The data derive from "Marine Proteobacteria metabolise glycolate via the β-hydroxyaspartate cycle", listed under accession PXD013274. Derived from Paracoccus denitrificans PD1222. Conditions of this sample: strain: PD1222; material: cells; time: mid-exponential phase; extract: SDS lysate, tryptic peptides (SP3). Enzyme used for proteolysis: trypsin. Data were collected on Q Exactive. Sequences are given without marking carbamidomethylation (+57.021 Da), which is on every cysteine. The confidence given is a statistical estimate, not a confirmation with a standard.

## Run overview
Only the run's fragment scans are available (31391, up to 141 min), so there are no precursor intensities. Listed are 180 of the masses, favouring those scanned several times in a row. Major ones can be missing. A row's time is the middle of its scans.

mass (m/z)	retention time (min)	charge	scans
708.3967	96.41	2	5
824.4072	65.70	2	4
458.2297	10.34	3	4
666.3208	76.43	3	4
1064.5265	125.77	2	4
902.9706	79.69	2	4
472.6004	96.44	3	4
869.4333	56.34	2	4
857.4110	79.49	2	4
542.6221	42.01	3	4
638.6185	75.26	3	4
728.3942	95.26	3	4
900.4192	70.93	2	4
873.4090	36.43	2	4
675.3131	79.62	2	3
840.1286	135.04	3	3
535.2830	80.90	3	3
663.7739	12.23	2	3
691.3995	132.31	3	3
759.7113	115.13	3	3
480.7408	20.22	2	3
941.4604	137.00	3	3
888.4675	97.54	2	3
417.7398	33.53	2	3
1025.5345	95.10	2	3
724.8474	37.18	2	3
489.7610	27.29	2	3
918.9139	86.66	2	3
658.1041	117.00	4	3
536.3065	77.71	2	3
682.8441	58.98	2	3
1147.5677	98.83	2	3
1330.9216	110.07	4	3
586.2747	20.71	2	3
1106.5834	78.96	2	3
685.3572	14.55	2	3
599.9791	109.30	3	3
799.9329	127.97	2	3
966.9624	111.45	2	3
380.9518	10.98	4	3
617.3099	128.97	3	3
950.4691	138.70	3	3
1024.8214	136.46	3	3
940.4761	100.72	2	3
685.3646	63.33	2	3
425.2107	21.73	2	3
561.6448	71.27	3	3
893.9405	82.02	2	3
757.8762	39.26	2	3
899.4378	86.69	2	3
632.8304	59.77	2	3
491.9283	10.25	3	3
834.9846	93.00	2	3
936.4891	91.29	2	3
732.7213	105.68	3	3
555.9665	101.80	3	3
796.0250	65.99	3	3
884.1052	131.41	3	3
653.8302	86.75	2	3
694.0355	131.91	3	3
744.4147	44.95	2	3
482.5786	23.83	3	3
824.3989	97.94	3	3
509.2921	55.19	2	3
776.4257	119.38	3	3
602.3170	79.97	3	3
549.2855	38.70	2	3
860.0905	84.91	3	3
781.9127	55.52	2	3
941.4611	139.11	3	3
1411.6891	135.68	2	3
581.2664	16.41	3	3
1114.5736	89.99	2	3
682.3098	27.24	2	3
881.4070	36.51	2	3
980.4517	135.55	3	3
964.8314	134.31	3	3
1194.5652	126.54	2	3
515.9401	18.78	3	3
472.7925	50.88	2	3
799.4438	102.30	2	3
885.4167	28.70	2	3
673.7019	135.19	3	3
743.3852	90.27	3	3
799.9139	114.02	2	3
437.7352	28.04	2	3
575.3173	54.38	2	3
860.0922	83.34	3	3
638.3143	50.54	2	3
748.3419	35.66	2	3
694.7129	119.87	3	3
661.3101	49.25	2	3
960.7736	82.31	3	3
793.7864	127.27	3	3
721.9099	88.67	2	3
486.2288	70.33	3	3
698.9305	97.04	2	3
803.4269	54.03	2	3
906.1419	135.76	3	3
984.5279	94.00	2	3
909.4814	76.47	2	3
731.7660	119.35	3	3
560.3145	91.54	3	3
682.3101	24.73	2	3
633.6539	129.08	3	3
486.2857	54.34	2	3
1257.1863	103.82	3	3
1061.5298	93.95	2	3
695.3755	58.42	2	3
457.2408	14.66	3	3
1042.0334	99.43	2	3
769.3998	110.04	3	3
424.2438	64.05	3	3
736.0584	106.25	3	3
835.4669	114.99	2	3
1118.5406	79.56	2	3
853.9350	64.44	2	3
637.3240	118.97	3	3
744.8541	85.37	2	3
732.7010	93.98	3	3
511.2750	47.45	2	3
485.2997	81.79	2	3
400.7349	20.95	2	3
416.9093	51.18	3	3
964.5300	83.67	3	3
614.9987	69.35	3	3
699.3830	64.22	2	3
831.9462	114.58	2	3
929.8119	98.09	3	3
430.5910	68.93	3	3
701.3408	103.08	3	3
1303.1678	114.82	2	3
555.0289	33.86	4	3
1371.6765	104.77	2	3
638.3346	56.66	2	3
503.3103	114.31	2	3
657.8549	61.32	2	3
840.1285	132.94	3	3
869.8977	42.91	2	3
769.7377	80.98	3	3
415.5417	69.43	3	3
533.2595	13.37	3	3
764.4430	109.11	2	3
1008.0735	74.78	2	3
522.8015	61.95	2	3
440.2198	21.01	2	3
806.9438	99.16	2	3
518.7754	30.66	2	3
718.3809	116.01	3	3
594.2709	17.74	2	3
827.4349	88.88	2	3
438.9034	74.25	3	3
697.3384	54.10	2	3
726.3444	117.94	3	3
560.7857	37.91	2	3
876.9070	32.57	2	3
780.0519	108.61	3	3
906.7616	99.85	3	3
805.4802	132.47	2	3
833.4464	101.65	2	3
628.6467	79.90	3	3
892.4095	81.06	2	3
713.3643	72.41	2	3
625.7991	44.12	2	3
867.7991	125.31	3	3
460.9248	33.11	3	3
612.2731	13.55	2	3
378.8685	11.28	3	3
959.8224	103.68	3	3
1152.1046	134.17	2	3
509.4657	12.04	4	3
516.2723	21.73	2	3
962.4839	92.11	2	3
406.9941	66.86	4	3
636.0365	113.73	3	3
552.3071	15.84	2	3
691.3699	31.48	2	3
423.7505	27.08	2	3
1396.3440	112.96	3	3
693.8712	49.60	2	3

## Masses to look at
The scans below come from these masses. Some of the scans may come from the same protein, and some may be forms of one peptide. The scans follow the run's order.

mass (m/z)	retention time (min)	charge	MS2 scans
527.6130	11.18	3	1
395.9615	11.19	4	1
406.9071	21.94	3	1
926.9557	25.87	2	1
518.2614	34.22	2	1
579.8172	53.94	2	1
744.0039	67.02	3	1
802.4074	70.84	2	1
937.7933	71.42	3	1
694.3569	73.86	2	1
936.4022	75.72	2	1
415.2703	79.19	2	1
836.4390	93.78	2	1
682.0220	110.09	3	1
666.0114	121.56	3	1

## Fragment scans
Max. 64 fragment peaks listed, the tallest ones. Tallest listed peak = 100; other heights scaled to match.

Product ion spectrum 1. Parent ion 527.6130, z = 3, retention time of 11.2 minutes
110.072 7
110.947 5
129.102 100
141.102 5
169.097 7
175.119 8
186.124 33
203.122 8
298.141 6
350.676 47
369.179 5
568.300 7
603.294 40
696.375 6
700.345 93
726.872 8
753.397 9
Suggested sequence: KPAEAAQGKPPMAER
Probability correct: 0.99
Protein: Capsule polysaccharide export protein-like protein (Pden_1234, A1B1E5)
Explained peaks: 141.10 is internal PA-CO; 169.10 is internal PA; 175.12 is y1; 186.12 is internal GK; 298.14 is internal PAE; 350.68 is y6++; 369.18 is internal PAEA; 568.30 is b6; 603.29 is y5; 696.38 is b7; 700.35 is y6; 726.87 is y14++; 753.40 is b8

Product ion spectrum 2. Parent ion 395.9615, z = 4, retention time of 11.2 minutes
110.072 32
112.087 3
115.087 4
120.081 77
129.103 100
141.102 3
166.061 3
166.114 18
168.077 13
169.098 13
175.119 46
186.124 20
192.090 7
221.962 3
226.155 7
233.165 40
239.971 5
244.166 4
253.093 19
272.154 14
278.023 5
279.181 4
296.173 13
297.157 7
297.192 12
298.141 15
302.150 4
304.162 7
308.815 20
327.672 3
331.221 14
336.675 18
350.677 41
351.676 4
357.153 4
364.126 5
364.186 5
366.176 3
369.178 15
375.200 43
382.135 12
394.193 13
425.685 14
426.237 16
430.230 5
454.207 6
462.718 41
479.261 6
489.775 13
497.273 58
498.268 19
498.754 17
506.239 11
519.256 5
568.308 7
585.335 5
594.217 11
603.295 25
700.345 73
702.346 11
The same neutral mass as scan 1, at another charge and at about the same time. The peaks in common include scan 1's b6, y1, y5, y6 and y6++.
Suggested sequence: KPAEAAQGKPPMAER
Probability correct: 0.99
Protein: Capsule polysaccharide export protein-like protein (Pden_1234, A1B1E5)
Explained peaks: 112.09 is imm. R-NH3; 175.12 is y1; 226.16 is b2; 279.18 is b3-H2O; 297.19 is b3; 298.14 is internal PAE; 302.15 is y5++; 304.16 is y2; 350.68 is y6++; 369.18 is internal PAEA; 375.20 is y3; 426.24 is b4; 479.26 is b5-H2O; 489.78 is b10++; 497.27 is b5; 498.75 is y9-NH3++; 506.24 is y4; 568.31 is b6; 603.30 is y5; 700.35 is y6

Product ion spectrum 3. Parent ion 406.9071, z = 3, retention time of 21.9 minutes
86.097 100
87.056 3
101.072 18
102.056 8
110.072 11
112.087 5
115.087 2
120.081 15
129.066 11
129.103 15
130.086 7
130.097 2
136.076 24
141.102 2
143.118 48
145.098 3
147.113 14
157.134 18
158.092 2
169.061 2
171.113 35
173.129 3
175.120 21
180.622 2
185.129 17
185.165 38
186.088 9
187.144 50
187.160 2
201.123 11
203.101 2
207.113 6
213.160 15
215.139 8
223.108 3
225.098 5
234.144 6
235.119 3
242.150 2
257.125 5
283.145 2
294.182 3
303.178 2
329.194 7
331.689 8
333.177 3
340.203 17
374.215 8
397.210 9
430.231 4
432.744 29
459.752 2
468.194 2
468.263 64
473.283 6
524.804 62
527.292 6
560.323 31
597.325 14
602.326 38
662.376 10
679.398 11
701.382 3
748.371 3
Suggested sequence: VALAGQPPRPGR
Probability correct: 0.99
Protein: DUF58 domain-containing protein (Pden_3902, A1B8X4)
Explained peaks: 86.10 is imm. L/I; 101.07 is imm. Q; 112.09 is imm. R-NH3; 129.07 is internal AG; 143.12 is a2; 157.13 is internal AL-CO; 158.09 is y1-NH3; 171.11 is b2; 175.12 is y1; 185.13 is internal AL; 186.09 is internal GQ; 242.15 is internal LAG; 257.13 is internal AGQ; 329.19 is y3; 331.69 is y6-NH3++; 340.20 is y6++; 432.74 is y8++; 459.75 is y9-NH3++; 468.26 is y9++; 524.80 is y10++; 560.32 is y11++; 662.38 is y6-NH3; 679.40 is y6

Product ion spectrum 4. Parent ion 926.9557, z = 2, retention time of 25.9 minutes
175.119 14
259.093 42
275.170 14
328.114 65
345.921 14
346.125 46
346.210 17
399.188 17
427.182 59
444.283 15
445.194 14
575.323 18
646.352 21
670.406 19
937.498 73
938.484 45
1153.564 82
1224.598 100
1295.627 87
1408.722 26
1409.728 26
Suggested sequence: EESVLAASEGPHAAGTAQK
Probability correct: 0.99
Protein: Capsule polysaccharide export protein-like protein (Pden_1234, A1B1E5)
Explained peaks: 259.09 is b2; 275.17 is y2; 328.11 is b3-H2O; 346.13 is b3; 346.21 is y3; 427.18 is b4-H2O; 445.19 is b4; 575.32 is y6; 646.35 is y7; 937.50 is y10; 1153.56 is y12; 1224.60 is y13; 1295.63 is y14; 1408.72 is y15; 1409.73 is y15 M+1

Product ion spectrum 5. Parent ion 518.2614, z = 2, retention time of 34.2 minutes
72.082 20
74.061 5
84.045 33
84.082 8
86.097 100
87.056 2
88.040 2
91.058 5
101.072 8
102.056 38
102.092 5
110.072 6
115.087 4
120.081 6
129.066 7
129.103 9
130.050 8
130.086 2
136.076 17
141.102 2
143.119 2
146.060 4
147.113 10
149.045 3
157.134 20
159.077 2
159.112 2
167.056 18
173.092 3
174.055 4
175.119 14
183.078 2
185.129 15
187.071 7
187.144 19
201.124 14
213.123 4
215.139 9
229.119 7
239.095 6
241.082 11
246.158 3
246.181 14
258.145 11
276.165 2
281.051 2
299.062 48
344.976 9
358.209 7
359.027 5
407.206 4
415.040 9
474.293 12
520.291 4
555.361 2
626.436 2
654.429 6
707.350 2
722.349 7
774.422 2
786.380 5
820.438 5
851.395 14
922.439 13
Suggested sequence: IAESDLMTR
Probability correct: 0.99
Protein: Capsule polysaccharide export protein-like protein (Pden_1234, A1B1E5)
Explained peaks: 74.06 is imm. T; 84.05 is imm. E-H2O; 86.10 is imm. L/I; 88.04 is imm. D; 102.06 is imm. E; 157.13 is a2; 175.12 is y1; 185.13 is b2; 276.17 is y2; 407.21 is y3; 520.29 is y4; 722.35 is y6; 851.40 is y7; 922.44 is y8

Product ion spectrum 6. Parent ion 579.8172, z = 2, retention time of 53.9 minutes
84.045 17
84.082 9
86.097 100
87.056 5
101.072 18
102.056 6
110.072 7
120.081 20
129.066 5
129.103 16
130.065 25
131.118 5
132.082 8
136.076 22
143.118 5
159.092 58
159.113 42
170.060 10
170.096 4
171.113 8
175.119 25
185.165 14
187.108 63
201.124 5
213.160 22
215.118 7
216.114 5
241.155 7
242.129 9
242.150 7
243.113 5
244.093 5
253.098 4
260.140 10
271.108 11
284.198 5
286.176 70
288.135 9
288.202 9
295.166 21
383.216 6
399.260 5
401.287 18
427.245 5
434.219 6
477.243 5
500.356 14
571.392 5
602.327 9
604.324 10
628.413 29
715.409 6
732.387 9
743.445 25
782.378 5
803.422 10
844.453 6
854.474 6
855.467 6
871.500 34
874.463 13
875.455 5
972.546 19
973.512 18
Suggested sequence: WTQDGAVLIR
Probability correct: 0.99
Protein: Class I peptide chain release factor (Pden_0636, A1AZQ4)
Explained peaks: 84.05 is imm. Q-NH3; 86.10 is imm. L/I; 101.07 is imm. Q; 159.09 is imm. W; 175.12 is y1; 244.09 is internal DGA; 260.14 is a2; 284.20 is internal AVL; 288.14 is b2; 288.20 is y2; 401.29 is y3; 427.25 is y8-H2O++; 500.36 is y4; 571.39 is y5; 628.41 is y6; 743.45 is y7; 854.47 is y8-NH3; 871.50 is y8; 972.55 is y9

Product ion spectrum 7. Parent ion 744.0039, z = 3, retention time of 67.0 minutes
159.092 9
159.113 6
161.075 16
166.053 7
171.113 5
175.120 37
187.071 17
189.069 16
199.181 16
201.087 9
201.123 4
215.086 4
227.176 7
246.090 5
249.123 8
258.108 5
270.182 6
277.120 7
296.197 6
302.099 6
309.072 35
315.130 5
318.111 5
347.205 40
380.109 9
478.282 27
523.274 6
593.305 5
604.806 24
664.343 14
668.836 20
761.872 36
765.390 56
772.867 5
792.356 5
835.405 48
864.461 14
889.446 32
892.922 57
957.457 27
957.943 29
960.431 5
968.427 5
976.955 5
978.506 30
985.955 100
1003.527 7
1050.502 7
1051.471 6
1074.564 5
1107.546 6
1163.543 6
Suggested sequence: AGMGEDFWQYRPATTGDTAR
Probability correct: 0.99
Protein: DUF58 domain-containing protein (Pden_3902, A1B8X4)
Explained peaks: 159.09 is imm. W; 161.08 is internal GM-CO; 175.12 is y1; 187.07 is internal GE; 189.07 is internal GM; 246.09 is internal GMG; 302.10 is internal GED; 318.11 is internal MGE; 347.21 is y3; 523.27 is y10++; 604.81 is y11++; 668.84 is y12++; 761.87 is y13++; 835.41 is y14++; 889.45 is y9; 892.92 is y15++; 957.46 is y16++; 976.96 is y17-H2O++; 985.96 is y17++; 1051.47 is y18++

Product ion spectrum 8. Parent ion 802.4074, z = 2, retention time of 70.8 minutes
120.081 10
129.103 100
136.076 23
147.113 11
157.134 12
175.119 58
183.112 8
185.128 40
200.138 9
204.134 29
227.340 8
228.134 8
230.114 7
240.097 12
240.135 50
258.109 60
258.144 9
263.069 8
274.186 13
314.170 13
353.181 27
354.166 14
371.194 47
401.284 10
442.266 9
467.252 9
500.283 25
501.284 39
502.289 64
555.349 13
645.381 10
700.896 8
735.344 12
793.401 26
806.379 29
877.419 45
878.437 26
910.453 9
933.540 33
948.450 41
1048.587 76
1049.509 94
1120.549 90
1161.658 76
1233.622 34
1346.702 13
Suggested sequence: QELLATAAAQMETAR
Probability correct: 0.99
Protein: Capsule polysaccharide export protein-like protein (Pden_1234, A1B1E5)
Explained peaks: 175.12 is y1; 230.11 is a2; 240.10 is b2-H2O; 258.11 is b2; 353.18 is b3-H2O; 354.17 is b3-NH3; 371.19 is b3; 467.25 is b4-NH3; 735.34 is y6; 793.40 is parent-H2O++; 806.38 is y7; 877.42 is y8; 948.45 is y9; 1049.51 is y10; 1120.55 is y11; 1233.62 is y12; 1346.70 is y13
Probable co-eluting peptide: IAEKLDGQTFVIIR (2+), giving 185.13 is b2; 314.17 is b3; 401.28 is y3; 442.27 is b4; 555.35 is b5; 1161.66 is y10

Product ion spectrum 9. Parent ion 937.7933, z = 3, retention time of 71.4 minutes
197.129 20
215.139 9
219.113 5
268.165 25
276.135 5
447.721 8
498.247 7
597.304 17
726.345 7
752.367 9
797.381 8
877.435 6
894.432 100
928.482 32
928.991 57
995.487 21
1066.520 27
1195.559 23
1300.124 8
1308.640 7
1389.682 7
Suggested sequence: ITAFQEQTGHLYNLEATPAEGTTYR
Probability correct: 0.90
Protein: Anaerobic ribonucleoside-triphosphate reductase (Pden_2989, A1B6C8)
Explained peaks: 197.13 is b2-H2O; 215.14 is b2; 219.11 is internal AF; 268.17 is b3-H2O; 276.14 is internal FQ; 447.72 is y8++; 498.25 is y9++; 597.30 is y5; 726.35 is y6; 752.37 is b13++; 797.38 is y7; 894.43 is y8; 995.49 is y9; 1066.52 is y10; 1195.56 is y11; 1308.64 is y12; 1389.68 is b12

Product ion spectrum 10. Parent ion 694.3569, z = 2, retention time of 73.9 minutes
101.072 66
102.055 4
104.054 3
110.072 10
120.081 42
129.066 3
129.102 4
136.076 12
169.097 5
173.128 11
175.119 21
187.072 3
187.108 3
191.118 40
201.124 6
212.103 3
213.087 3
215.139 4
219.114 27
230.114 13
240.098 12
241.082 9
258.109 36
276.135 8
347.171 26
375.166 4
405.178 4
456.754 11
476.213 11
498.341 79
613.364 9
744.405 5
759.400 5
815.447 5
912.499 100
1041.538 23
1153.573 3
Suggested sequence: AFQEPAMDPILR
Probability correct: 0.99
Protein: Capsule polysaccharide export protein-like protein (Pden_1234, A1B1E5)
Explained peaks: 101.07 is imm. Q; 102.06 is imm. E; 104.05 is imm. M; 120.08 is imm. F; 169.10 is internal PA; 175.12 is y1; 191.12 is a2; 213.09 is internal DP; 219.11 is b2; 230.11 is internal QE-CO; 240.10 is internal QE-H2O; 258.11 is internal QE; 276.14 is internal FQ; 347.17 is b3; 405.18 is internal FQE; 456.75 is y8++; 476.21 is b4; 498.34 is y4; 613.36 is y5; 744.41 is y6; 815.45 is y7; 912.50 is y8; 1041.54 is y9

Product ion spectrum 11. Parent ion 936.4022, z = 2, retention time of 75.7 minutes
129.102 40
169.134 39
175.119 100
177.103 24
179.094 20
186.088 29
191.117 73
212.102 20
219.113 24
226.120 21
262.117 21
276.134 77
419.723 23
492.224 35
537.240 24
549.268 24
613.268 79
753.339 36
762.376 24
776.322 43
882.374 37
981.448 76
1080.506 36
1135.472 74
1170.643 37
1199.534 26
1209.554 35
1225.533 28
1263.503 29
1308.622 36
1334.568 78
Suggested sequence: EDQM[Oxidation]KGAVESYQDAER
Probability correct: 0.60
Next best: AFGFNAQTEEYGDM[Oxidation]FK picked at isotope +1 0.20
The fragments do not clearly separate these candidates.
Protein: Capsule polysaccharide export protein-like protein (Pden_1234, A1B1E5), if the peptide is right
Explained peaks for the first candidate: 175.12 is y1; 537.24 is b10-H2O++; 776.32 is b7

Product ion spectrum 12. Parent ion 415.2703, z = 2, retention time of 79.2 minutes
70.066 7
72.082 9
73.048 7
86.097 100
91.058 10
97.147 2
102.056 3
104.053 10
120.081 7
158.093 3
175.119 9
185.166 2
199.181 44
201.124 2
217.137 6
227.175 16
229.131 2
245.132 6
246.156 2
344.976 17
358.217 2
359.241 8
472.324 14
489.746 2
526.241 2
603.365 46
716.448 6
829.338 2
Suggested sequence: LLMLLAR
Probability correct: 0.99
Protein: Capsule polysaccharide export protein-like protein (Pden_1234, A1B1E5)
Explained peaks: 86.10 is imm. L/I; 104.05 is imm. M; 158.09 is y1-NH3; 175.12 is y1; 199.18 is a2; 217.14 is internal LM-CO; 227.18 is b2; 229.13 is y2-NH3; 245.13 is internal LM; 246.16 is y2; 358.22 is b3; 359.24 is y3; 472.32 is y4; 603.37 is y5; 716.45 is y6

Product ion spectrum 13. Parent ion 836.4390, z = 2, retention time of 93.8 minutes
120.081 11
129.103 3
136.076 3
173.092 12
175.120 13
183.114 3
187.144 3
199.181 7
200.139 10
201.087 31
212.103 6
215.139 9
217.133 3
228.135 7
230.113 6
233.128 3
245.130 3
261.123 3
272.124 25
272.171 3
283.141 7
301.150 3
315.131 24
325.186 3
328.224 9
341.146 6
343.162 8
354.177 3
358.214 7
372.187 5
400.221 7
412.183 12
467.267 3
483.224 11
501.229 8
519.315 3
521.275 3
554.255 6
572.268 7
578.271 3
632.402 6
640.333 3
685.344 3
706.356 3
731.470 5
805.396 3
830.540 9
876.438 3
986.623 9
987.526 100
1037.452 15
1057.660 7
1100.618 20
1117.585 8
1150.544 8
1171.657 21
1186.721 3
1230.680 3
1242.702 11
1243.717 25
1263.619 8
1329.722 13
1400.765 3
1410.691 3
Suggested sequence: AEAASAALPALMLSAER
Probability correct: 0.99
Protein: DUF58 domain-containing protein (Pden_3902, A1B8X4)
Explained peaks: 173.09 is a2; 175.12 is y1; 201.09 is b2; 212.10 is internal AAS-H2O; 230.11 is internal AAS; 245.13 is internal LM; 272.12 is b3; 301.15 is internal AASA; 343.16 is b4; 358.21 is internal LML; 412.18 is b5-H2O; 483.22 is b6-H2O; 501.23 is b6; 554.26 is b7-H2O; 572.27 is b7; 685.34 is b8; 706.36 is y6; 987.53 is y9; 1100.62 is y10; 1171.66 is y11; 1242.70 is y12; 1329.72 is y13; 1400.77 is y14
Probable co-eluting peptide: AENIGEAGVVVISTAIK (2+), giving 315.13 is b3; 519.32 is y5; 632.40 is y6; 731.47 is y7; 830.54 is y8; 986.62 is y10; 1057.66 is y11

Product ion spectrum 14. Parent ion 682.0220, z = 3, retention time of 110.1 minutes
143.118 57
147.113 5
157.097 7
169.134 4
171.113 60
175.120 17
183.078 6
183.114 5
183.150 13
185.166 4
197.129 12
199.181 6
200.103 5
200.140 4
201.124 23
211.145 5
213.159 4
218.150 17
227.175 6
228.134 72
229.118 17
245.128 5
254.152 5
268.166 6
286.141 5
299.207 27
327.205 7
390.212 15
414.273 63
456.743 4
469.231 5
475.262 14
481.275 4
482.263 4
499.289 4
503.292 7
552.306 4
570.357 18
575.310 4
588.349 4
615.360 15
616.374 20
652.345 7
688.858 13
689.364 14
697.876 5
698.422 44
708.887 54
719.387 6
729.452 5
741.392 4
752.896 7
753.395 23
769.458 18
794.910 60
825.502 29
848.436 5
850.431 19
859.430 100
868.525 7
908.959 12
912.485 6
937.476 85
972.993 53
Suggested sequence: VAGVEGDIGRLEEMLAQTR
Probability correct: 0.99
Protein: Capsule polysaccharide export protein-like protein (Pden_1234, A1B1E5)
Explained peaks: 143.12 is a2; 157.10 is internal GV; 171.11 is b2; 175.12 is y1; 200.10 is internal AQ; 200.14 is a3; 201.12 is internal VE-CO; 228.13 is b3; 229.12 is internal VE; 286.14 is internal GVE; 299.21 is a4; 327.21 is b4; 475.26 is y4; 588.35 is y5; 652.35 is y11++; 708.89 is y12++; 719.39 is y6; 794.91 is y14++; 848.44 is y7; 850.43 is y15-H2O++; 859.43 is y15++; 908.96 is y16++; 937.48 is y17++; 972.99 is y18++
Probable co-eluting peptide: GTLNISTATAFVVAGAGVPVAK (3+), giving 147.11 is y1; 218.15 is y2; 414.27 is y4; 499.29 is b5; 698.42 is y8; 769.46 is y9; 868.53 is y10

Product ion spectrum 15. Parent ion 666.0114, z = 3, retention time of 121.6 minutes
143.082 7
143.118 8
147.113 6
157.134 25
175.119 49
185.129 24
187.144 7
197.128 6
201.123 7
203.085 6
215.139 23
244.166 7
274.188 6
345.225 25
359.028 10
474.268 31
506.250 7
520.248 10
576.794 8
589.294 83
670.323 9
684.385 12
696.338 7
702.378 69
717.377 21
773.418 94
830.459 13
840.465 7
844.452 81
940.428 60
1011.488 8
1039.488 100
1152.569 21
Suggested sequence: AATLAHMEDVLAALDEAVR
Probability correct: 0.99
Protein: Aldo/keto reductase (Pden_2824, A1B5W4)
Explained peaks: 143.08 is b2; 157.13 is internal LA-CO; 175.12 is y1; 185.13 is internal LA; 187.14 is internal TL-CO; 197.13 is internal TL-H2O; 215.14 is internal TL; 274.19 is y2; 345.23 is y3; 474.27 is y4; 520.25 is b10++; 576.79 is b11++; 589.29 is y5; 702.38 is y6; 773.42 is y7; 844.45 is y8; 940.43 is b9; 1011.49 is a10; 1039.49 is b10; 1152.57 is b11

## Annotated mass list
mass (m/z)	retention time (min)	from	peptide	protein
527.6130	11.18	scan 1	KPAEAAQGKPPMAER	Capsule polysaccharide export protein-like protein (A1B1E5)
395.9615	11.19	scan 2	KPAEAAQGKPPMAER	Capsule polysaccharide export protein-like protein (A1B1E5)
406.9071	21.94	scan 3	VALAGQPPRPGR	DUF58 domain-containing protein (A1B8X4)
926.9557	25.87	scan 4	EESVLAASEGPHAAGTAQK	Capsule polysaccharide export protein-like protein (A1B1E5)
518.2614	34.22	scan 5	IAESDLMTR	Capsule polysaccharide export protein-like protein (A1B1E5)
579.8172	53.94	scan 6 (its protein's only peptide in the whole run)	WTQDGAVLIR	Class I peptide chain release factor (A1AZQ4) (rests on one peptide)
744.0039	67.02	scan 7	AGMGEDFWQYRPATTGDTAR	DUF58 domain-containing protein (A1B8X4)
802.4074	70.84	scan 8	QELLATAAAQMETAR	Capsule polysaccharide export protein-like protein (A1B1E5)
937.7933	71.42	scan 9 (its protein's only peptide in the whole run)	ITAFQEQTGHLYNLEATPAEGTTYR	Anaerobic ribonucleoside-triphosphate reductase (A1B6C8) (rests on one peptide)
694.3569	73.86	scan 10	AFQEPAMDPILR	Capsule polysaccharide export protein-like protein (A1B1E5)
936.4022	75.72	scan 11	EDQM[Oxidation]KGAVESYQDAER (uncertain)	Capsule polysaccharide export protein-like protein (A1B1E5), if the peptide is right
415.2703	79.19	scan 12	LLMLLAR	Capsule polysaccharide export protein-like protein (A1B1E5)
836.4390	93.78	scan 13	AEAASAALPALMLSAER	DUF58 domain-containing protein (A1B8X4)
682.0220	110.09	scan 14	VAGVEGDIGRLEEMLAQTR	Capsule polysaccharide export protein-like protein (A1B1E5)
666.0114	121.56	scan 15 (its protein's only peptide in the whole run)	AATLAHMEDVLAALDEAVR	Aldo/keto reductase (A1B5W4) (rests on one peptide)

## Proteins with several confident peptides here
- Scans 1, 2, 4, 5, 8, 10, 12 and 14: 7 peptides of Capsule polysaccharide export protein-like protein (Pden_1234, A1B1E5). These scans cover residues 15-33, 73-87, 218-224, 307-318, 458-476 and 498-521 of its 579 residues. Scan 11 may belong here too.
- Scans 3, 7 and 13: 3 peptides of DUF58 domain-containing protein (Pden_3902, A1B8X4). These scans cover residues 12-28, 43-62 and 131-142 of its 289 residues.